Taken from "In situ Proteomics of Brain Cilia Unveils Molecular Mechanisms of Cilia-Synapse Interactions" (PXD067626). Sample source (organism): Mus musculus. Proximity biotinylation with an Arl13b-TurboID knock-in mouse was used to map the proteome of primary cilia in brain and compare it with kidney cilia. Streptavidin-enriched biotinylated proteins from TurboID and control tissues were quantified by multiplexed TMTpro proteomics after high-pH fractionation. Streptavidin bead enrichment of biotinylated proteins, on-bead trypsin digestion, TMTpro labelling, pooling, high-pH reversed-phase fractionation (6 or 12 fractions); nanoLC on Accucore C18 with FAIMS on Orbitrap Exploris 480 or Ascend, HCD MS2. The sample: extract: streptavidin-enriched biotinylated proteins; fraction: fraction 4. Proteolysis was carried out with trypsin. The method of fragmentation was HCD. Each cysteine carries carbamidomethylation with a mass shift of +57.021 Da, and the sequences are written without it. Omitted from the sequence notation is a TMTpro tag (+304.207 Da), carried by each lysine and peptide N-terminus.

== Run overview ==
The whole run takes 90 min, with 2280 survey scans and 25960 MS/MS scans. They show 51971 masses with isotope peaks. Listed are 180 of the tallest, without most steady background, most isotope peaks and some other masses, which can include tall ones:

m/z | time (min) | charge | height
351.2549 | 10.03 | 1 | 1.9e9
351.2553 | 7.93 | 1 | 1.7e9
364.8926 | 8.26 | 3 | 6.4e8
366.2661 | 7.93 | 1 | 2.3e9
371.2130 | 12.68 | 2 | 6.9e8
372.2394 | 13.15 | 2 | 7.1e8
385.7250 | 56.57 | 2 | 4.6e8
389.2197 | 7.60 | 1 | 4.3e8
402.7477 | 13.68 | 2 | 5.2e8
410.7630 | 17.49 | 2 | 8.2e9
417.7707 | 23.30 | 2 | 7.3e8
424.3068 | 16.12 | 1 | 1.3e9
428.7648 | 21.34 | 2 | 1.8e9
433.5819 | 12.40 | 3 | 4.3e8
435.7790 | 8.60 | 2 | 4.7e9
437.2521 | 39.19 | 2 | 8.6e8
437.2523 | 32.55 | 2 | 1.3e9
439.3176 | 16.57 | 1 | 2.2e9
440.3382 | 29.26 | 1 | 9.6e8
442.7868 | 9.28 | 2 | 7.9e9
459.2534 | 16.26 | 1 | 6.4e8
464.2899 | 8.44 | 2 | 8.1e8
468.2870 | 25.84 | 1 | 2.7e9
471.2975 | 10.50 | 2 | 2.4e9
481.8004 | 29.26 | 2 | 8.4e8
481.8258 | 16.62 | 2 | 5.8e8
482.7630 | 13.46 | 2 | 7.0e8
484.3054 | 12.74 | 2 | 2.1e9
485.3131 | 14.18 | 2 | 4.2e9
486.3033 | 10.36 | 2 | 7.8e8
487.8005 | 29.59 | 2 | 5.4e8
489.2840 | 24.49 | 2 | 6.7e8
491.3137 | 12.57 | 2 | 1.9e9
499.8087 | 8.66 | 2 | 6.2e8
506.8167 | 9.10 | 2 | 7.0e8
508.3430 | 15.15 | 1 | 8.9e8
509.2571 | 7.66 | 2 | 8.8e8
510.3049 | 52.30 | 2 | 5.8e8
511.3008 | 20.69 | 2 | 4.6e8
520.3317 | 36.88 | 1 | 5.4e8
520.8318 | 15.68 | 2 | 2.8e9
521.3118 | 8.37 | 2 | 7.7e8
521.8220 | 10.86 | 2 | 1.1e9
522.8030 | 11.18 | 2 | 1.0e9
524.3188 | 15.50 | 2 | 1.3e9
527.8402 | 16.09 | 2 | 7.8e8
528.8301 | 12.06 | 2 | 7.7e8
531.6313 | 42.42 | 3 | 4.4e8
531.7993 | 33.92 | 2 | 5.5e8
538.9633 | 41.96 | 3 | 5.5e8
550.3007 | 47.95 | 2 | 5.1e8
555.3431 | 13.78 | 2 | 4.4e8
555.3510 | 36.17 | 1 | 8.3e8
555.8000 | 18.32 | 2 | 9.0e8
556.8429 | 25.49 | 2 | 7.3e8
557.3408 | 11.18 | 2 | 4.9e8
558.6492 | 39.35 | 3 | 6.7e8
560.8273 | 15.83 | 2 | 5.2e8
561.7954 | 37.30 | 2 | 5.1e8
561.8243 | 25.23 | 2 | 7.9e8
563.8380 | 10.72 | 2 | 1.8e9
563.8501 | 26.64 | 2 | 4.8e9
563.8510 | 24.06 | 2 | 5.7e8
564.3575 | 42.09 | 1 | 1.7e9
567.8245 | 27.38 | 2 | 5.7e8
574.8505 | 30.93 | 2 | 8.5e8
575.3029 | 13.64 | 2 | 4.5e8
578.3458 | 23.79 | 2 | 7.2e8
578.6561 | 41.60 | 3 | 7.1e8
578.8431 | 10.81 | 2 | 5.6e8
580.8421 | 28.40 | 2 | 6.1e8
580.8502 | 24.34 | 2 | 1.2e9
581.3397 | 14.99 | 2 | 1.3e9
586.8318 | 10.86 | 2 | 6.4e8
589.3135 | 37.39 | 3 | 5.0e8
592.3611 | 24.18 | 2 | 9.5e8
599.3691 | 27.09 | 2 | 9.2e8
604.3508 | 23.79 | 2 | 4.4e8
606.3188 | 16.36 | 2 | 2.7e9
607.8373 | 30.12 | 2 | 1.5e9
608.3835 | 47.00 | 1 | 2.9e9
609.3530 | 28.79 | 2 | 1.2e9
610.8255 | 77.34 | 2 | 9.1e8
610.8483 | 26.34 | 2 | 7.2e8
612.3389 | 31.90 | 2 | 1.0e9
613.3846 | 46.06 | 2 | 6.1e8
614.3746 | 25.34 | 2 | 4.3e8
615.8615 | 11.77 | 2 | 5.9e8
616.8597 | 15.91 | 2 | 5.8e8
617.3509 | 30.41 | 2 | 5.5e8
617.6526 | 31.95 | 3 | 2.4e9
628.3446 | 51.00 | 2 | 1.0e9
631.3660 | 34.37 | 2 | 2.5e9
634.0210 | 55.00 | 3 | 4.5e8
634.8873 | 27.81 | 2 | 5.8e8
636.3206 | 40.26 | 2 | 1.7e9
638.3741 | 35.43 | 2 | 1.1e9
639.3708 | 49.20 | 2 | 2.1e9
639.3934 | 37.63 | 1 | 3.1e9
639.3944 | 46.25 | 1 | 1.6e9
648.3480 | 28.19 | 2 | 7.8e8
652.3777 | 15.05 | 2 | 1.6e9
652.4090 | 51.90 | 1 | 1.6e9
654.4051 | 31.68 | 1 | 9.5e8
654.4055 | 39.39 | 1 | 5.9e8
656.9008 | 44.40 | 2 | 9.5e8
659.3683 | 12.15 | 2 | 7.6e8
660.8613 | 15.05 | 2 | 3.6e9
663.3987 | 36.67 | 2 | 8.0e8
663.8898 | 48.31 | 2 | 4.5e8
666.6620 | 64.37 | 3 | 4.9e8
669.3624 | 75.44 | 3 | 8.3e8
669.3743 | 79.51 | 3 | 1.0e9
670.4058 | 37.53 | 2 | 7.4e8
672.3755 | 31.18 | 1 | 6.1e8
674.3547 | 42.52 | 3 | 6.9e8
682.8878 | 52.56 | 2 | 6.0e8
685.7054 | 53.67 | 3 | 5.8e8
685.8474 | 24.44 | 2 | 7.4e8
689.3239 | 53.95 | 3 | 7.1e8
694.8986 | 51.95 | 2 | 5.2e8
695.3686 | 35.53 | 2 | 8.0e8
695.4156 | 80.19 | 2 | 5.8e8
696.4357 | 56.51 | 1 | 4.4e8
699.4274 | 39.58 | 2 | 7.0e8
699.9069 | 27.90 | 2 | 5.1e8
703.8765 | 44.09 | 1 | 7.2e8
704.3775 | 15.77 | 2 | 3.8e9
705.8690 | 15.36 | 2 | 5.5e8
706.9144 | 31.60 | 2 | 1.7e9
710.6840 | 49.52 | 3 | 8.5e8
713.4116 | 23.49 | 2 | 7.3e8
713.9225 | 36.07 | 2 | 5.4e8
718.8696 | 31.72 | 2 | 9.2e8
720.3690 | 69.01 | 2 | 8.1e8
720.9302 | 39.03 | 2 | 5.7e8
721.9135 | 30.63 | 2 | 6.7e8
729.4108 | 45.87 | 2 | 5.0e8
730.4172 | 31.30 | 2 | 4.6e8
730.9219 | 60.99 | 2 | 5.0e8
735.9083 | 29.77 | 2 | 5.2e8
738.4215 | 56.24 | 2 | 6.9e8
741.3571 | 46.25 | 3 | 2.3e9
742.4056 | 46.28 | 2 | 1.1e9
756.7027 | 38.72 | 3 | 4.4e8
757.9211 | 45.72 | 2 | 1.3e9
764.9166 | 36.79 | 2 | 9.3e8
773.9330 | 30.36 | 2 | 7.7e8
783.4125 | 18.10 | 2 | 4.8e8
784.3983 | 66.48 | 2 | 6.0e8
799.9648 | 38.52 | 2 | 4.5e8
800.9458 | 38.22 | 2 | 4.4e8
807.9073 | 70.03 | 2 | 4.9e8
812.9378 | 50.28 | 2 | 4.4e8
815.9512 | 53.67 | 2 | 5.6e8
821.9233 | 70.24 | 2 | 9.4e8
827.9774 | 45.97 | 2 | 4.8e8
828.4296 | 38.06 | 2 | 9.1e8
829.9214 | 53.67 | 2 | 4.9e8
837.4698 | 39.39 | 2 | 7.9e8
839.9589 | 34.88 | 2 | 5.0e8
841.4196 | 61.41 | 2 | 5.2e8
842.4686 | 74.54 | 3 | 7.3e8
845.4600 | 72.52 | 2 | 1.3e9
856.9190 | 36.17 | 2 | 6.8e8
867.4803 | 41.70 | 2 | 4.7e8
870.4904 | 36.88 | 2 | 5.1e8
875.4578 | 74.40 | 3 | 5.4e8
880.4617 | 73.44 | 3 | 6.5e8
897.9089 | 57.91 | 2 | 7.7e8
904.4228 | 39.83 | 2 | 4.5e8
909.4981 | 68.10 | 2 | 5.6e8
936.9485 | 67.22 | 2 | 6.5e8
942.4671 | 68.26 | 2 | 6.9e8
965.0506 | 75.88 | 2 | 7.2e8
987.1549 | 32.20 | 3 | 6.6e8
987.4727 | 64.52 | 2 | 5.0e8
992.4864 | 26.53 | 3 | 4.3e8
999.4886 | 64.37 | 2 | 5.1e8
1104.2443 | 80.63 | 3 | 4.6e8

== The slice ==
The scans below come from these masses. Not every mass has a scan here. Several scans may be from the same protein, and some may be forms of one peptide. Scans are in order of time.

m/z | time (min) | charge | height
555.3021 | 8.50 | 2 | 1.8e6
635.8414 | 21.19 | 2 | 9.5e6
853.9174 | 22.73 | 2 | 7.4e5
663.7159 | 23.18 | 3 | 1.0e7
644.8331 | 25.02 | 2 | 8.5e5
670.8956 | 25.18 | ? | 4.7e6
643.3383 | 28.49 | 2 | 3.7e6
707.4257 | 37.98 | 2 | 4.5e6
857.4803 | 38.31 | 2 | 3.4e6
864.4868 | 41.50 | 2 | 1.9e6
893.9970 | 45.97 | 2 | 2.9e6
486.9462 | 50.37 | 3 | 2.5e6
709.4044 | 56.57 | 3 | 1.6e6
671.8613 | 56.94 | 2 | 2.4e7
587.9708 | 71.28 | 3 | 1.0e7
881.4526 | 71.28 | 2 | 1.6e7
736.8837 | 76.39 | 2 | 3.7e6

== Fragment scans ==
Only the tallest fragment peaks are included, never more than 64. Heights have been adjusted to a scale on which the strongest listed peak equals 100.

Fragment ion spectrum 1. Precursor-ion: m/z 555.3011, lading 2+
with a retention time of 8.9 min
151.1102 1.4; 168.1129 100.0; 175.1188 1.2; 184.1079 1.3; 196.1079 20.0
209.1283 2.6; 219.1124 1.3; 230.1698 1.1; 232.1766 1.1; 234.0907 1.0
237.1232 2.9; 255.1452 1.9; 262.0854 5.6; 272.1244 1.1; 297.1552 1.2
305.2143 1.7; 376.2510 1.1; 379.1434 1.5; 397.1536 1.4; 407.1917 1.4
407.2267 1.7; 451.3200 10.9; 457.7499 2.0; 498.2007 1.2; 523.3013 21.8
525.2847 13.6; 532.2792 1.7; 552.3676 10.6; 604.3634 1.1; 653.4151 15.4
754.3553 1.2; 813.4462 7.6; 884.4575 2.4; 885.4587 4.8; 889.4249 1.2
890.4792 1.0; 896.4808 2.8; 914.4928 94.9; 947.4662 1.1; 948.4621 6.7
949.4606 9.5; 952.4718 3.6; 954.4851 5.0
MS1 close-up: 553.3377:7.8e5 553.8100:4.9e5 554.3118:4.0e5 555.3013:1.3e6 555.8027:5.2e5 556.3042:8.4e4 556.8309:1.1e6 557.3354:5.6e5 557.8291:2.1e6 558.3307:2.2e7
Interpretation: AVESM[+15.9949]PR (high, 90%)
Annotation: 175.1188 is y1; 255.1452 is y2-NH3; 305.2143 is cleaved tag; 376.2510 is b1; 523.3013 is prec-CH4SO(2+); 604.3634 is b3

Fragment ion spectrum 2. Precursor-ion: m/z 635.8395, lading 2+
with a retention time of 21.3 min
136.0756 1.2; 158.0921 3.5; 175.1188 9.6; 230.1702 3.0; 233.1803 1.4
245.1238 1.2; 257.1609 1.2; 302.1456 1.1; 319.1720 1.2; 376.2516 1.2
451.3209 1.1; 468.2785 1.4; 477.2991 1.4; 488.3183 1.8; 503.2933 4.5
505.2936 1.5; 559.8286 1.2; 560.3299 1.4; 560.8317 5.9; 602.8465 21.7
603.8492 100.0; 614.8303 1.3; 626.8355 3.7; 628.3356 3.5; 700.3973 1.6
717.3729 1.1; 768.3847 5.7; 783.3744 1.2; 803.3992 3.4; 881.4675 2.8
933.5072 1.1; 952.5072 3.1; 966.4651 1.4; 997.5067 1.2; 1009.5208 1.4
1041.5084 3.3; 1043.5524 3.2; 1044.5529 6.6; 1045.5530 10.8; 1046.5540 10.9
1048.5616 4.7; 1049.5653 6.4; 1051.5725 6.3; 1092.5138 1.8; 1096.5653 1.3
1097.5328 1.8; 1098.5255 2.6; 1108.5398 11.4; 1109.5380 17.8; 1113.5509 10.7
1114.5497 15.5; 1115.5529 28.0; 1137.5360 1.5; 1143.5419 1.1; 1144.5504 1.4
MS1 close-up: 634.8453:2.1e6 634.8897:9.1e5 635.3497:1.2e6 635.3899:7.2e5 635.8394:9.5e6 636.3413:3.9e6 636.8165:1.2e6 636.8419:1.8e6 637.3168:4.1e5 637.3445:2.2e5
Interpretation: YGNELAGSR (high, 90%)
Annotation: 136.0756 is immonium Y; 158.0921 is y1-NH3; 175.1188 is y1; 245.1238 is y2-NH3; 302.1456 is y3-NH3; 319.1720 is y3; 468.2785 is b1; 503.2933 is y5; 626.8355 is prec-H2O(2+); 768.3847 is b4; 803.3992 is y8; 881.4675 is b5; 952.5072 is b6; 1009.5208 is b7; 1096.5653 is b8

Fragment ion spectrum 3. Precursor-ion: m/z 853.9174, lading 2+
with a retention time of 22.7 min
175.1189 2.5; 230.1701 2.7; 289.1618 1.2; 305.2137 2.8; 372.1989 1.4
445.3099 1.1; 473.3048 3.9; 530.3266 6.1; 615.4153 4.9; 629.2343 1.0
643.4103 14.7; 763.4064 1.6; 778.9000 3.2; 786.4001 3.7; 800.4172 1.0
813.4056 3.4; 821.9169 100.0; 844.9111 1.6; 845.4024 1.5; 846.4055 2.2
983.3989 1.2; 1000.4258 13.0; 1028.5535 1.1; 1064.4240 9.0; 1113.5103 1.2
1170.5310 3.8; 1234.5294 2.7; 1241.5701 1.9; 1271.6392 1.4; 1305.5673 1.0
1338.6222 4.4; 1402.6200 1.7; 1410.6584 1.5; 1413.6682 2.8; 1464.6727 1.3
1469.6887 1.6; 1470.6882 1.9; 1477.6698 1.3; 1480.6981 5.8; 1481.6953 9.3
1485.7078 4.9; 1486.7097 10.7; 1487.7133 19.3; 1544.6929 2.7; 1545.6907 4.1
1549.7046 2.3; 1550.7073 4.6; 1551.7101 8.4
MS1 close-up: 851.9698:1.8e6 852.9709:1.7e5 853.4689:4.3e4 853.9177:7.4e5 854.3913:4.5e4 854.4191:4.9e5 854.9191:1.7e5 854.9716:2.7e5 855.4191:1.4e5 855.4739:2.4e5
Interpretation: PAGLPCQNEM[+15.9949]NR (very high, 99%)
Annotation: 175.1189 is y1; 289.1618 is y2; 305.2137 is cleaved tag; 372.1989 is y3-CH4SO; 445.3099 is a2; 473.3048 is b2; 530.3266 is b3; 615.4153 is a4; 643.4103 is b4; 821.9169 is prec-CH4SO(2+); 844.9111 is prec-H2O(2+); 845.4024 is prec-NH3(2+); 1000.4258 is y8-CH4SO; 1028.5535 is b7; 1064.4240 is y8; 1113.5103 is y9-CH4SO; 1170.5310 is y10-CH4SO; 1234.5294 is y10; 1241.5701 is y11-CH4SO; 1271.6392 is b9; 1305.5673 is y11

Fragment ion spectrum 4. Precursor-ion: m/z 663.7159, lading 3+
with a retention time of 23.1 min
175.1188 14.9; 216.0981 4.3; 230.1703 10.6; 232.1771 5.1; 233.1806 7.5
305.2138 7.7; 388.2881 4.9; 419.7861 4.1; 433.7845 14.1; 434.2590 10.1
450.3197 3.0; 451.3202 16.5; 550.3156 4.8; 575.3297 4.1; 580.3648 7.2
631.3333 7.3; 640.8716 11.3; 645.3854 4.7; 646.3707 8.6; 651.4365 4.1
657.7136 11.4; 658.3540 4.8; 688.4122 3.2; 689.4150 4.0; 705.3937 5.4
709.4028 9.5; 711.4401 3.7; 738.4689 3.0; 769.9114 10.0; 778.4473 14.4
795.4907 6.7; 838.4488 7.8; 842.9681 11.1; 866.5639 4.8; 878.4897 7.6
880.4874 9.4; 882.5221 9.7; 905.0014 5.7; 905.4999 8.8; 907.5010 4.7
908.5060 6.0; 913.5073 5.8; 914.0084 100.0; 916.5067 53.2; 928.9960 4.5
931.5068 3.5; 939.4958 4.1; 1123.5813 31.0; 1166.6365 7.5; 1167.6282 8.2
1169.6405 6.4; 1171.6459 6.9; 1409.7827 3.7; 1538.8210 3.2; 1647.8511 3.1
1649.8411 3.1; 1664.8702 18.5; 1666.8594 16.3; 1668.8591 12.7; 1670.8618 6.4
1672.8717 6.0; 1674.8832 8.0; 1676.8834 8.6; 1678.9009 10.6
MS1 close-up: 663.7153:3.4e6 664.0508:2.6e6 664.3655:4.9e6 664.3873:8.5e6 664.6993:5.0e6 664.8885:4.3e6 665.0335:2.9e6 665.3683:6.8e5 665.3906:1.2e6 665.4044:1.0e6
Interpretation: EKPSTEEEK (very high, 99%)
Annotation: 305.2138 is cleaved tag; 433.7845 is b2(2+); 434.2590 is b1; 451.3202 is y1; 580.3648 is y2; 640.8716 is b6(2+); 657.7136 is prec-H2O(3+); 705.3937 is b7(2+); 709.4028 is y3; 769.9114 is b8(2+); 778.4473 is y8(2+); 838.4488 is y4; 866.5639 is b2; 939.4958 is y5; 1123.5813 is y7; 1409.7827 is b7; 1538.8210 is b8

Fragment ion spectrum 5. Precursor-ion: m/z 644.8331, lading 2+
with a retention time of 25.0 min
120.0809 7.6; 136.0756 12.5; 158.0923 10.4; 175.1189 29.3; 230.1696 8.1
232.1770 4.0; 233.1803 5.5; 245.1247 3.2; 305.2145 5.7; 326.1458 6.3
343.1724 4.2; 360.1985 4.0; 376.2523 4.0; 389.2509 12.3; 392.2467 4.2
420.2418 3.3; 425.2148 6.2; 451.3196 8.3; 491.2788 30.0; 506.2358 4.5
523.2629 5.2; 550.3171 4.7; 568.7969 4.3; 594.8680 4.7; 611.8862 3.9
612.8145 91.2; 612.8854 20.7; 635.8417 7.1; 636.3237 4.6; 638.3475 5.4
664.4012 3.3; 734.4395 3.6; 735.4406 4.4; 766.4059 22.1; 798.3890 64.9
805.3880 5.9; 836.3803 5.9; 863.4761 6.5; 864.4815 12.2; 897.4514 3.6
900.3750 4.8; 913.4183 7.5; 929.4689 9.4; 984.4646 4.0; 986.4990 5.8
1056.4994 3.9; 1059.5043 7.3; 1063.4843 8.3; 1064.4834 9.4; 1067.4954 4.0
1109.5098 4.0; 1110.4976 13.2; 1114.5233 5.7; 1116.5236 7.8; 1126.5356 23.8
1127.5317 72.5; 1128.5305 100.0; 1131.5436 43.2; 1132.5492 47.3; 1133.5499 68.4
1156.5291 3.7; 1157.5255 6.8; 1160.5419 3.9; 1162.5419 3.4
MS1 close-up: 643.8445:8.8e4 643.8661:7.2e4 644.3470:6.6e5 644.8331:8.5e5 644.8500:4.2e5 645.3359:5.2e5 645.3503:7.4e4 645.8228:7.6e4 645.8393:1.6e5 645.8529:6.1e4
Interpretation: ADFQYGQR (very high, 99%)
Annotation: 120.0809 is immonium F; 136.0756 is immonium Y; 158.0923 is y1-NH3; 175.1189 is y1; 305.2145 is cleaved tag; 343.1724 is y3-NH3; 360.1985 is y3; 376.2523 is b1; 491.2788 is b2; 506.2358 is y4-NH3; 523.2629 is y4; 636.3237 is prec-NH3(2+); 638.3475 is b3; 766.4059 is b4; 798.3890 is y6; 913.4183 is y7; 929.4689 is b5; 986.4990 is b6

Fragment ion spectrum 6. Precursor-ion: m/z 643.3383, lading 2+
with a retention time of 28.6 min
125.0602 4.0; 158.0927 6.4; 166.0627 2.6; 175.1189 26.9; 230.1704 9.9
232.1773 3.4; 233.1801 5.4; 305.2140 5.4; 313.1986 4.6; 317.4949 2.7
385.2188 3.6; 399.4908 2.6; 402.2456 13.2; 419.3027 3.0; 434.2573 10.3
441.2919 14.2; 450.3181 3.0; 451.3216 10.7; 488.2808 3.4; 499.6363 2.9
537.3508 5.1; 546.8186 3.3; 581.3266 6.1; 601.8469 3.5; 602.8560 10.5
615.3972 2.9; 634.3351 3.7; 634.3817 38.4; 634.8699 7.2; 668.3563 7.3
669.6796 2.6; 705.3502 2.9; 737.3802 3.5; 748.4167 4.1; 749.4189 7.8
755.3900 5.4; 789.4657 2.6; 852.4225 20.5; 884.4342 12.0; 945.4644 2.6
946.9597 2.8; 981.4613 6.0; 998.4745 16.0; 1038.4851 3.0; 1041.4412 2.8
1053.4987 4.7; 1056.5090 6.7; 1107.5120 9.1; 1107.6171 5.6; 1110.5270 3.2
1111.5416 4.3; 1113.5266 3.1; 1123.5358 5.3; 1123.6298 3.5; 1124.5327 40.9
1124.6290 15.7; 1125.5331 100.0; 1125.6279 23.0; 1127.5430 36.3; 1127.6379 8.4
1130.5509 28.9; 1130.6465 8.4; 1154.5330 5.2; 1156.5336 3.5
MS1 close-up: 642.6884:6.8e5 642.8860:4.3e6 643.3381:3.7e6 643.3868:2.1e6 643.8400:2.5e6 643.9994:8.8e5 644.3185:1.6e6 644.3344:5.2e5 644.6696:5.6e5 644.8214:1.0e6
Interpretation: EFSSENLR (very high, 99%)
Annotation: 158.0927 is y1-NH3; 175.1189 is y1; 305.2140 is cleaved tag; 385.2188 is y3-NH3; 402.2456 is y3; 434.2573 is b1; 581.3266 is b2; 634.3351 is prec-H2O(2+); 668.3563 is b3; 705.3502 is y6; 737.3802 is b4-H2O; 755.3900 is b4; 852.4225 is y7; 884.4342 is b5; 998.4745 is b6

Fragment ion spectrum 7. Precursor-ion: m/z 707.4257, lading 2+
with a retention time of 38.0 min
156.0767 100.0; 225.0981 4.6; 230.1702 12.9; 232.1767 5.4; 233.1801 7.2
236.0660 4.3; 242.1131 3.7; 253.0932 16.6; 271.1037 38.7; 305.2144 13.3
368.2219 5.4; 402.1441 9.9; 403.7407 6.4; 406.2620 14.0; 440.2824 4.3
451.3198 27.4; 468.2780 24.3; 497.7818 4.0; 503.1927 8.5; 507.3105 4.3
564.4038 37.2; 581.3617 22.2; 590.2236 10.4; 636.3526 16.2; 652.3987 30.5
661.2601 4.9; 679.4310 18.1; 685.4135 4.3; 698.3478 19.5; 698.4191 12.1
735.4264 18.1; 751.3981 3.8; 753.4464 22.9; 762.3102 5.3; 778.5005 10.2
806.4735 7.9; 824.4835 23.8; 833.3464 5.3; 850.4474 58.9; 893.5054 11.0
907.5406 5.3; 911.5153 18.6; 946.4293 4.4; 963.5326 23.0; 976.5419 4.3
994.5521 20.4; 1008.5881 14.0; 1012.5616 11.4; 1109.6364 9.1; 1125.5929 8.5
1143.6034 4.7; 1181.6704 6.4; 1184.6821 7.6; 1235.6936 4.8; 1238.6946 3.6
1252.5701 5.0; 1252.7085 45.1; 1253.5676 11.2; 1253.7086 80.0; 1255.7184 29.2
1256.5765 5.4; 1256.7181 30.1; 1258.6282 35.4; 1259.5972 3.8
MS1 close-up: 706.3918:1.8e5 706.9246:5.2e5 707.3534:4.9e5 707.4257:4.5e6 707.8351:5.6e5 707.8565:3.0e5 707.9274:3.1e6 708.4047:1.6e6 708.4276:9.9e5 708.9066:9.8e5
Interpretation: TTEVDIK (very high, 99%)
Annotation: 305.2144 is cleaved tag; 406.2620 is b1; 451.3198 is y1; 507.3105 is b2; 564.4038 is y2; 636.3526 is b3; 679.4310 is y3; 698.4191 is prec-H2O(2+); 735.4264 is b4; 778.5005 is y4; 850.4474 is b5; 907.5406 is y5; 963.5326 is b6; 1008.5881 is y6

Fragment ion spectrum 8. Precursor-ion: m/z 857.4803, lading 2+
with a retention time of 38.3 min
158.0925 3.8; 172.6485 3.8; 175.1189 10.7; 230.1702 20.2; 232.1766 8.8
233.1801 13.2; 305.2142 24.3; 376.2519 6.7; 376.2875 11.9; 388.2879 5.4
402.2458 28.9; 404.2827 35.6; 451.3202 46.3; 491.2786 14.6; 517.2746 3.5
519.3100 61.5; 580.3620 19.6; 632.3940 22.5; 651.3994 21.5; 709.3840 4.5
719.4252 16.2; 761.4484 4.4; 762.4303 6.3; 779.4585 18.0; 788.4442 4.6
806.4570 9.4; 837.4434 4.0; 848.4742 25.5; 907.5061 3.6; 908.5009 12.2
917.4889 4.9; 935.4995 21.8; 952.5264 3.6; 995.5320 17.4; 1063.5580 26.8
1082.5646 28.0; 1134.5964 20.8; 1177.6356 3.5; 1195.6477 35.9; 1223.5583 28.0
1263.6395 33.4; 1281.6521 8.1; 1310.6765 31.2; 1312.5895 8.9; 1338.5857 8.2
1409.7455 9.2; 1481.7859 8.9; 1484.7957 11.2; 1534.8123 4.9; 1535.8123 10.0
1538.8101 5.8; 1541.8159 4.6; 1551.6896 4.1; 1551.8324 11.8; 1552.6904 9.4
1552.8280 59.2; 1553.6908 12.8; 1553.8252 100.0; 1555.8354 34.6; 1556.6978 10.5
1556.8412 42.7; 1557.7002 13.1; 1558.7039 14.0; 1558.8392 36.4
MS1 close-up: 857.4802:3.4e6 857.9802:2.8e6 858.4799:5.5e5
Interpretation: VDLSSEQAEK (very high, 99%)
Annotation: 305.2142 is cleaved tag; 376.2875 is a1; 404.2827 is b1; 451.3202 is y1; 519.3100 is b2; 580.3620 is y2; 632.3940 is b3; 651.3994 is y3; 719.4252 is b4; 761.4484 is y4-H2O; 762.4303 is y4-NH3; 779.4585 is y4; 788.4442 is b5-H2O; 806.4570 is b5; 848.4742 is prec-H2O(2+); 907.5061 is a6; 908.5009 is y5; 917.4889 is b6-H2O; 935.4995 is b6; 995.5320 is y6; 1063.5580 is b7; 1082.5646 is y7; 1134.5964 is b8; 1177.6356 is y8-H2O; 1195.6477 is y8; 1263.6395 is b9; 1310.6765 is y9

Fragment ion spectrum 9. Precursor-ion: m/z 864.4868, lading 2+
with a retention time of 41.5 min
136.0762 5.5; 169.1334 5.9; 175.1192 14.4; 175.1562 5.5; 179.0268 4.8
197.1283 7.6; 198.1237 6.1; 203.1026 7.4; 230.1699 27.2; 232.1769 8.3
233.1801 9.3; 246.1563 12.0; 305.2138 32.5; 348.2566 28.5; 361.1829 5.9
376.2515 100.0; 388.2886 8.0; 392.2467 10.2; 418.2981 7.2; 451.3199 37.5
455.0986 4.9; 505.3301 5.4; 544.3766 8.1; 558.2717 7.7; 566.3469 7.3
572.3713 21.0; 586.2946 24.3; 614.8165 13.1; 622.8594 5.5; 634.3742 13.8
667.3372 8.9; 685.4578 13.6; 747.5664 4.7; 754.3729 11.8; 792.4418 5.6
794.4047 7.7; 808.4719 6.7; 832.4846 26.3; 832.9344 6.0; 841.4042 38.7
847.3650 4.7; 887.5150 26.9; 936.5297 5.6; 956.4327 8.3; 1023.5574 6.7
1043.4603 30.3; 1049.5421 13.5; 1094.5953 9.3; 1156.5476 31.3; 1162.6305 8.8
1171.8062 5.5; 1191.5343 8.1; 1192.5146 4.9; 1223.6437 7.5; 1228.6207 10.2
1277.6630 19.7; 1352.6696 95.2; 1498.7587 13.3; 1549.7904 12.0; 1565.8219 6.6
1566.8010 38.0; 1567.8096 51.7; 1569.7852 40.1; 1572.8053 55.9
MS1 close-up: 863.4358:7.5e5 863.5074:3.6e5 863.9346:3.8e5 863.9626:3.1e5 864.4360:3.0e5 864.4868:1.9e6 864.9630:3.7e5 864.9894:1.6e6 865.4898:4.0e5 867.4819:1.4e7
Interpretation: SIEASQELDK (high, 90%)
Annotation: 305.2138 is cleaved tag; 392.2467 is b1; 451.3199 is y1; 505.3301 is b2; 566.3469 is y2; 634.3742 is b3; 792.4418 is b5; 808.4719 is y4; 936.5297 is y5; 1023.5574 is y6; 1049.5421 is b7; 1094.5953 is y7; 1162.6305 is b8; 1223.6437 is y8; 1277.6630 is b9

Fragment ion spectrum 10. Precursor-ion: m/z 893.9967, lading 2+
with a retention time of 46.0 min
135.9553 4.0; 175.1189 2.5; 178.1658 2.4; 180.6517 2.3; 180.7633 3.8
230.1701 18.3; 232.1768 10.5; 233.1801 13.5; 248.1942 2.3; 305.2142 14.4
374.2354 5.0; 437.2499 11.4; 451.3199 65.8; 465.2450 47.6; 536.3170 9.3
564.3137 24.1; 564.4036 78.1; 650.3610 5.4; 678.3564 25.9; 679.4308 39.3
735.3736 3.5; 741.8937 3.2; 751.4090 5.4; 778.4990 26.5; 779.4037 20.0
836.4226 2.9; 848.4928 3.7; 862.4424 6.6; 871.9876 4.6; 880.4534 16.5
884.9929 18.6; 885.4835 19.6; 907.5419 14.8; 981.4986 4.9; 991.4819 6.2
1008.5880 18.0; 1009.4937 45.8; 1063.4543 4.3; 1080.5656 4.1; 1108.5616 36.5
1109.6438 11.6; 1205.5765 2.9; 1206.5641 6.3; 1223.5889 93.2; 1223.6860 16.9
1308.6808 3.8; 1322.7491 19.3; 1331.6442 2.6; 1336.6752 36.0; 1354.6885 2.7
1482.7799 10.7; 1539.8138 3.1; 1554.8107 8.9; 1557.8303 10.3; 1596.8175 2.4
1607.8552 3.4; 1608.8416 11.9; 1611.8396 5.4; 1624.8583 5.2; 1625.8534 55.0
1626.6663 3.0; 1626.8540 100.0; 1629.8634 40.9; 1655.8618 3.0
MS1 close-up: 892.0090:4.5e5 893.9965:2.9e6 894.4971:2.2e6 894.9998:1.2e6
Compared with scan 7, this peptide measures about 373.14 Da heavier. Recurring here: that scan's y1, y2, y3, y4, y5 and y6. Moved by the same mass: scan 7's b1 to 779.4037 (b4 here), b2 to 880.4534 (b5 here), b3 to 1009.4937 (b6 here), b4 to 1108.5616 (b7 here), b5 to 1223.5889 (b8 here).
Interpretation: CVNTTEVDIK (very high, 99%)
Annotation: 305.2142 is cleaved tag; 437.2499 is a1; 451.3199 is y1; 465.2450 is b1; 536.3170 is a2; 564.3137 is b2; 564.4036 is y2; 650.3610 is a3; 678.3564 is b3; 679.4308 is y3; 751.4090 is a4; 778.4990 is y4; 779.4037 is b4; 862.4424 is b5-H2O; 880.4534 is b5; 884.9929 is prec-H2O(2+); 885.4835 is prec-NH3(2+); 907.5419 is y5; 981.4986 is a6; 991.4819 is b6-H2O; 1008.5880 is y6; 1009.4937 is b6; 1080.5656 is a7; 1108.5616 is b7; 1109.6438 is y7; 1205.5765 is b8-H2O; 1206.5641 is b8-NH3; 1223.5889 is b8; 1223.6860 is y8; 1308.6808 is a9; 1322.7491 is y9; 1336.6752 is b9

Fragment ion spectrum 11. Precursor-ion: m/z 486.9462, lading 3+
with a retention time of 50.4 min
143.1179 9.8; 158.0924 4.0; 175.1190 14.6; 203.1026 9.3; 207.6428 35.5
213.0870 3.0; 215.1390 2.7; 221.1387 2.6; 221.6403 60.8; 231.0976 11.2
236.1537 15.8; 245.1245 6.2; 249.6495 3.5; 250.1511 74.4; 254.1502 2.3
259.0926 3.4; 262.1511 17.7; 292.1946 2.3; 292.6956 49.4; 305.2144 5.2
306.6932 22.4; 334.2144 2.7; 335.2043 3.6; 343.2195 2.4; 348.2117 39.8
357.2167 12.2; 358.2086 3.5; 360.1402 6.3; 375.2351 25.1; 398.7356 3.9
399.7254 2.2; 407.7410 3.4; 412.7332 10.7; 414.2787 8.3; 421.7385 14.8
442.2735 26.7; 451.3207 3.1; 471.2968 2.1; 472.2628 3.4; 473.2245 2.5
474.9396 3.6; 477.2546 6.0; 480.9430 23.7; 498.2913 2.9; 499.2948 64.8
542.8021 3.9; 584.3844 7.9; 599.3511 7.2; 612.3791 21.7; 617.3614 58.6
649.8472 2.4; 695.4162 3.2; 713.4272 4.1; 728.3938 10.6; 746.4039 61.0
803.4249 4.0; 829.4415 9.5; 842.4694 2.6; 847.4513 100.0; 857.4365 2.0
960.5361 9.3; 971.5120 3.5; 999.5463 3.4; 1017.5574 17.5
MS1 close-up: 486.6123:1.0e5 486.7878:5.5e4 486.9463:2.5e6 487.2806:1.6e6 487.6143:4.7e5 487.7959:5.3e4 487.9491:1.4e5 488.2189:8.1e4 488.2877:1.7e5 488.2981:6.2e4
Interpretation: HGLTEELLSR (very high, 99%)
Annotation: 158.0924 is y1-NH3; 175.1190 is y1; 203.1026 is int TE-CO; 213.0870 is int TE-H2O; 215.1390 is int LT; 221.6403 is b1(2+); 231.0976 is int TE; 245.1245 is y2-NH3; 250.1511 is b2(2+); 259.0926 is int EE; 262.1511 is y2; 305.2144 is cleaved tag; 306.6932 is b3(2+); 348.2117 is b4-H2O(2+); 357.2167 is b4(2+); 358.2086 is y3-NH3; 360.1402 is int TEE; 375.2351 is y3; 412.7332 is b5-H2O(2+); 414.2787 is a1; 421.7385 is b5(2+); 442.2735 is b1; 471.2968 is a2; 472.2628 is y8-NH3(2+); 473.2245 is int LTEE; 477.2546 is b6-H2O(2+); 480.9430 is prec-H2O(3+); 499.2948 is b2; 542.8021 is b7(2+); 584.3844 is a3; 612.3791 is b3; 617.3614 is y5; 695.4162 is b4-H2O; 713.4272 is b4; 728.3938 is y6-H2O; 746.4039 is y6; 829.4415 is y7-H2O; 842.4694 is b5; 847.4513 is y7; 960.5361 is y8; 971.5120 is b6; 999.5463 is y9-H2O; 1017.5574 is y9

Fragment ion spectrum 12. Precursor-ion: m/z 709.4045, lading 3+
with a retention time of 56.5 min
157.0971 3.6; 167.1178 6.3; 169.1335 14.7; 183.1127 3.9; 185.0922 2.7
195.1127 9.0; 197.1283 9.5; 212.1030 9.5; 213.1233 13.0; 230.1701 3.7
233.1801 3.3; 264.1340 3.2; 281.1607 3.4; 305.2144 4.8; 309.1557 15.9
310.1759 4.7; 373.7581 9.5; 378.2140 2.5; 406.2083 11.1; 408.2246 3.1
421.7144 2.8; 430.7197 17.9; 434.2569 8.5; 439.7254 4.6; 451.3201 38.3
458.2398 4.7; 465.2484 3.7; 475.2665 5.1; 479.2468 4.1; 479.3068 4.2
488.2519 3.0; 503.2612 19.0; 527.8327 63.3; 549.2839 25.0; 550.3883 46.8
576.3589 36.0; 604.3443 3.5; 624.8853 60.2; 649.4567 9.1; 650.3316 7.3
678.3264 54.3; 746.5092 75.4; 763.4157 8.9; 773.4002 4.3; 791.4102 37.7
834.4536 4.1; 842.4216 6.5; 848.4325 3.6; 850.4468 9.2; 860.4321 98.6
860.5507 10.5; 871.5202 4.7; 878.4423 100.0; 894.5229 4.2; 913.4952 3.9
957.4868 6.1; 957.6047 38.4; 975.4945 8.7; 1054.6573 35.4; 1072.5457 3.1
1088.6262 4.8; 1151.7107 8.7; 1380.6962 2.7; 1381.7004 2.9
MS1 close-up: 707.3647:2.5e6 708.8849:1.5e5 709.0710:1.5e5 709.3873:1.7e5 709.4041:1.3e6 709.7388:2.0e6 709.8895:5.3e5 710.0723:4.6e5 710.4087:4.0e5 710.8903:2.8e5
Interpretation: EDEISPPPPNPVVK (very high, 99%)
Annotation: 157.0971 is int SP-CO; 167.1178 is int PP-CO; 169.1335 is int PV-CO; 185.0922 is int SP; 195.1127 is int PP; 197.1283 is int PV; 212.1030 is int PN; 305.2144 is cleaved tag; 309.1557 is int PPN; 373.7581 is y4(2+); 406.2083 is int PPPN; 408.2246 is int PNPV; 434.2569 is b1; 451.3201 is y1; 479.3068 is y6(2+); 503.2612 is int PPPPN; 527.8327 is y7(2+); 549.2839 is b2; 550.3883 is y2; 576.3589 is y8(2+); 604.3443 is int PPNPVV; 624.8853 is y9(2+); 649.4567 is y3; 650.3316 is a3; 678.3264 is b3; 746.5092 is y4; 763.4157 is a4; 773.4002 is b4-H2O; 791.4102 is b4; 850.4468 is a5; 860.4321 is b5-H2O; 860.5507 is y5; 878.4423 is b5; 957.4868 is b6-H2O; 957.6047 is y6; 975.4945 is b6; 1054.6573 is y7; 1072.5457 is b7; 1151.7107 is y8; 1380.6962 is b10; 1381.7004 is b10 isotope

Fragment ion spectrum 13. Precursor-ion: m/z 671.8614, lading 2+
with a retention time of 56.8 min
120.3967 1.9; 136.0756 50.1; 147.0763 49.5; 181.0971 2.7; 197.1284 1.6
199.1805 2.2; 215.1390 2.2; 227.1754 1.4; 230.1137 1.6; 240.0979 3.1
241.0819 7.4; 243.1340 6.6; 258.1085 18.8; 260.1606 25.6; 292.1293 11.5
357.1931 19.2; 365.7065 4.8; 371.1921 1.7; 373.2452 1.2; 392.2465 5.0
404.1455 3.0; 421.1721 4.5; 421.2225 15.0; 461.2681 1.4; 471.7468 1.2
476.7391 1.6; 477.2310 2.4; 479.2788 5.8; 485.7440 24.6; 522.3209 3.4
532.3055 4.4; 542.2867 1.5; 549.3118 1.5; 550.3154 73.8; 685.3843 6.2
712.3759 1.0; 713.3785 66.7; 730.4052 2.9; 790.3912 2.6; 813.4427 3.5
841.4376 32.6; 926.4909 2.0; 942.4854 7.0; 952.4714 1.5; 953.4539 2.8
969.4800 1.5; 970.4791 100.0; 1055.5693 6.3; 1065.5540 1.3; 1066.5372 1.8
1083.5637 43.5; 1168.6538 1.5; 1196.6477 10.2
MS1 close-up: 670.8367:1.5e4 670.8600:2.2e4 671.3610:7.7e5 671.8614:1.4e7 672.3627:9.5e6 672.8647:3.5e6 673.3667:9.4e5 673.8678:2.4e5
Interpretation: SSAYQELLQ (very high, 99%)
Annotation: 136.0756 is immonium Y; 147.0763 is y1; 199.1805 is int LL-CO; 227.1754 is int LL; 230.1137 is int QE-CO; 240.0979 is int QE-H2O; 243.1340 is y2-NH3; 258.1085 is int QE; 260.1606 is y2; 292.1293 is int YQ; 371.1921 is int QEL; 373.2452 is y3; 392.2465 is b1; 421.1721 is int YQE; 461.2681 is b2-H2O; 479.2788 is b2; 522.3209 is a3; 532.3055 is b3-H2O; 550.3154 is b3; 685.3843 is a4; 713.3785 is b4; 813.4427 is a5; 841.4376 is b5; 942.4854 is a6; 952.4714 is b6-H2O; 953.4539 is b6-NH3; 970.4791 is b6; 1055.5693 is a7; 1065.5540 is b7-H2O; 1066.5372 is b7-NH3; 1083.5637 is b7; 1168.6538 is a8; 1196.6477 is b8

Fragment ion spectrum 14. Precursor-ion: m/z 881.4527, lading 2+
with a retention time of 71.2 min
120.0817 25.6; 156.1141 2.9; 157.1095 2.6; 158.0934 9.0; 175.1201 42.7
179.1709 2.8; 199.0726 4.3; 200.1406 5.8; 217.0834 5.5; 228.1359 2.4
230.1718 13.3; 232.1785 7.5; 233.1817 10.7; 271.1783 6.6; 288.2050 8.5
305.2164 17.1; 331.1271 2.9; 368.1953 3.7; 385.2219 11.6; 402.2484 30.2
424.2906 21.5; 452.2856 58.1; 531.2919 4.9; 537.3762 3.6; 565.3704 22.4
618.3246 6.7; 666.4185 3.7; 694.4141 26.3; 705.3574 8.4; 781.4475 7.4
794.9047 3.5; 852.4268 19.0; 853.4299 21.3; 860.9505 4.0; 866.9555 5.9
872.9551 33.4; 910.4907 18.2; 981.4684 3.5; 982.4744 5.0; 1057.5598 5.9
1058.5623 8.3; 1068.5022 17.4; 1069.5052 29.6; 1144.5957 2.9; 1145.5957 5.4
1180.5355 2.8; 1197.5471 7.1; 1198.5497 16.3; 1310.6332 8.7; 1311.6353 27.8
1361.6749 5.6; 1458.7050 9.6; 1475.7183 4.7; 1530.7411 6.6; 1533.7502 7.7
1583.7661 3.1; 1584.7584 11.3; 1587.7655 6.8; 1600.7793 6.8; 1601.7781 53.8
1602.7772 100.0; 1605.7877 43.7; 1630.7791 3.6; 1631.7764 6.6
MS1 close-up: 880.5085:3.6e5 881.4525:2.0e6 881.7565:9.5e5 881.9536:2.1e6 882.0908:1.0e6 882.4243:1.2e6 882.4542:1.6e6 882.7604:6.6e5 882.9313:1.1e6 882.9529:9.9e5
Compared with scan 6, the neutral mass is about 476.23 Da heavier. The peaks in common include that scan's y1, y3, y6 and y7. Moved by the same mass: that scan's b1 to 910.4907 (b5 here), b2 to 1057.5598 (b6 here), b3 to 1144.5957 (b7 here).
Interpretation: FLESEFSSENLR (very high, 99%)
Annotation: 120.0817 is immonium F; 157.1095 is y1-H2O; 158.0934 is y1-NH3; 175.1201 is y1; 199.0726 is int ES-H2O; 200.1406 is int NL-CO; 217.0834 is int ES; 228.1359 is int NL; 271.1783 is y2-NH3; 288.2050 is y2; 305.2164 is cleaved tag; 331.1271 is int SEN; 385.2219 is y3-NH3; 402.2484 is y3; 424.2906 is a1; 452.2856 is b1; 531.2919 is y4; 537.3762 is a2; 565.3704 is b2; 618.3246 is y5; 666.4185 is a3; 694.4141 is b3; 705.3574 is y6; 781.4475 is b4; 852.4268 is y7; 910.4907 is b5; 981.4684 is y8; 1057.5598 is b6; 1068.5022 is y9; 1144.5957 is b7; 1197.5471 is y10; 1310.6332 is y11

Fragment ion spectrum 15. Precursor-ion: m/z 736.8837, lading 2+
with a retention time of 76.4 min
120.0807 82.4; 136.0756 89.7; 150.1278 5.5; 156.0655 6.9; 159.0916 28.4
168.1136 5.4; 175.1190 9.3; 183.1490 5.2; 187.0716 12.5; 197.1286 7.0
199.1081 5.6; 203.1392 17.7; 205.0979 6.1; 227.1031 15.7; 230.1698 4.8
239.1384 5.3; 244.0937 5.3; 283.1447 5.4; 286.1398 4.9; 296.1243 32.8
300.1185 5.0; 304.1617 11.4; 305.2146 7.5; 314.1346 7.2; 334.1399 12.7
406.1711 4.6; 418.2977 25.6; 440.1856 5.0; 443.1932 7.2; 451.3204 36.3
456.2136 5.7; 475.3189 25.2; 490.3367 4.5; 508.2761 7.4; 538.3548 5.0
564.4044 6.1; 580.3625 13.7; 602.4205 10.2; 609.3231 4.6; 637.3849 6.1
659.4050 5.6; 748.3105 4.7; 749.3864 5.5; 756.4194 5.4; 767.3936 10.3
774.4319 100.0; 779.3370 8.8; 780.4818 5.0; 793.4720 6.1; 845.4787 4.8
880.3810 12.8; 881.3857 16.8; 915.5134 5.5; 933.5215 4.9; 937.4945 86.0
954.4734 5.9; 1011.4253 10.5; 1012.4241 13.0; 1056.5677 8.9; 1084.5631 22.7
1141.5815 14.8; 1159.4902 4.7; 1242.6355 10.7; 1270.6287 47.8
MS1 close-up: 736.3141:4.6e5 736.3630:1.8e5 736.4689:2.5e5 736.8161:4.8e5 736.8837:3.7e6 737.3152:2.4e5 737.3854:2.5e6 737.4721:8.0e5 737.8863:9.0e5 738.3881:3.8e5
Interpretation: LGPSDYFGEIA (very high, 99%)
Annotation: 120.0807 is immonium F; 136.0756 is immonium Y; 187.0716 is int GE; 203.1392 is y2; 205.0979 is int FG; 300.1185 is int PSD; 305.2146 is cleaved tag; 334.1399 is int FGE; 418.2977 is b1; 475.3189 is b2; 659.4050 is b4; 756.4194 is b5-H2O; 774.4319 is b5; 937.4945 is b6; 1056.5677 is a7; 1084.5631 is b7; 1141.5815 is b8; 1242.6355 is a9; 1270.6287 is b9

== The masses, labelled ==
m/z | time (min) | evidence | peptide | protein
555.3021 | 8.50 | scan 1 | AVESM[+15.9949]PR | Hectd1
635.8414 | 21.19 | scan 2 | YGNELAGSR | Spock1
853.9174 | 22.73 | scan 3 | PAGLPCQNEM[+15.9949]NR | Spock1
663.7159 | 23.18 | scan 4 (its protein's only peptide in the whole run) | EKPSTEEEK | Slc39a7 (rests on one peptide)
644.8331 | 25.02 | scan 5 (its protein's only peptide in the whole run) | ADFQYGQR | Abhd17a (rests on one peptide)
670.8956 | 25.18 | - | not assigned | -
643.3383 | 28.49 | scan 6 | EFSSENLR | Rgs7 (or a close relative)
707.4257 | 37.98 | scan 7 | TTEVDIK | Rgs7
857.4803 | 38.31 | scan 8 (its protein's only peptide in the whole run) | VDLSSEQAEK | Fam98b (rests on one peptide)
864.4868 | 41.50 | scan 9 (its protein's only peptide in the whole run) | SIEASQELDK | Inf2 (rests on one peptide)
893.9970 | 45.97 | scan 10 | CVNTTEVDIK | Rgs7
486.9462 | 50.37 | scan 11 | HGLTEELLSR | Hectd1
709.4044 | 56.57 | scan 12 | EDEISPPPPNPVVK | Prkar1a
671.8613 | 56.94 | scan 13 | SSAYQELLQ | Rgs7
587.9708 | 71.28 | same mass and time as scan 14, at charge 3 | FLESEFSSENLR | Rgs7 (or a close relative)
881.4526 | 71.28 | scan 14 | FLESEFSSENLR | Rgs7 (or a close relative)
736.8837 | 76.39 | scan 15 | LGPSDYFGEIA | Prkar1a (or a close relative)

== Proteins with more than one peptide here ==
- Scans 1 and 11: 2 peptides of E3 ubiquitin-protein ligase HECTD1 (Hectd1, Q69ZR2). These scans cover residues 230-239 and 848-854 of its 2618 residues.
- Scans 2 and 3: 2 peptides of Testican-1 (Spock1, Q62288). These scans cover residues 311-322 and 364-372 of its 442 residues.
- Scans 6, 7, 10, 13 and 14: 5 peptides of Regulator of G-protein signaling 7 (Rgs7, O54829). These scans cover residues 206-215, 350-361 and 441-449 of its 469 residues. 2 of the peptides could also come from a close relative.
- Scans 12 and 15: 2 peptides of cAMP-dependent protein kinase type I-alpha regulatory subunit (Prkar1a, Q9DBC7). These scans cover residues 79-92 and 318-328 of its 381 residues. 1 of the peptides could also come from a close relative.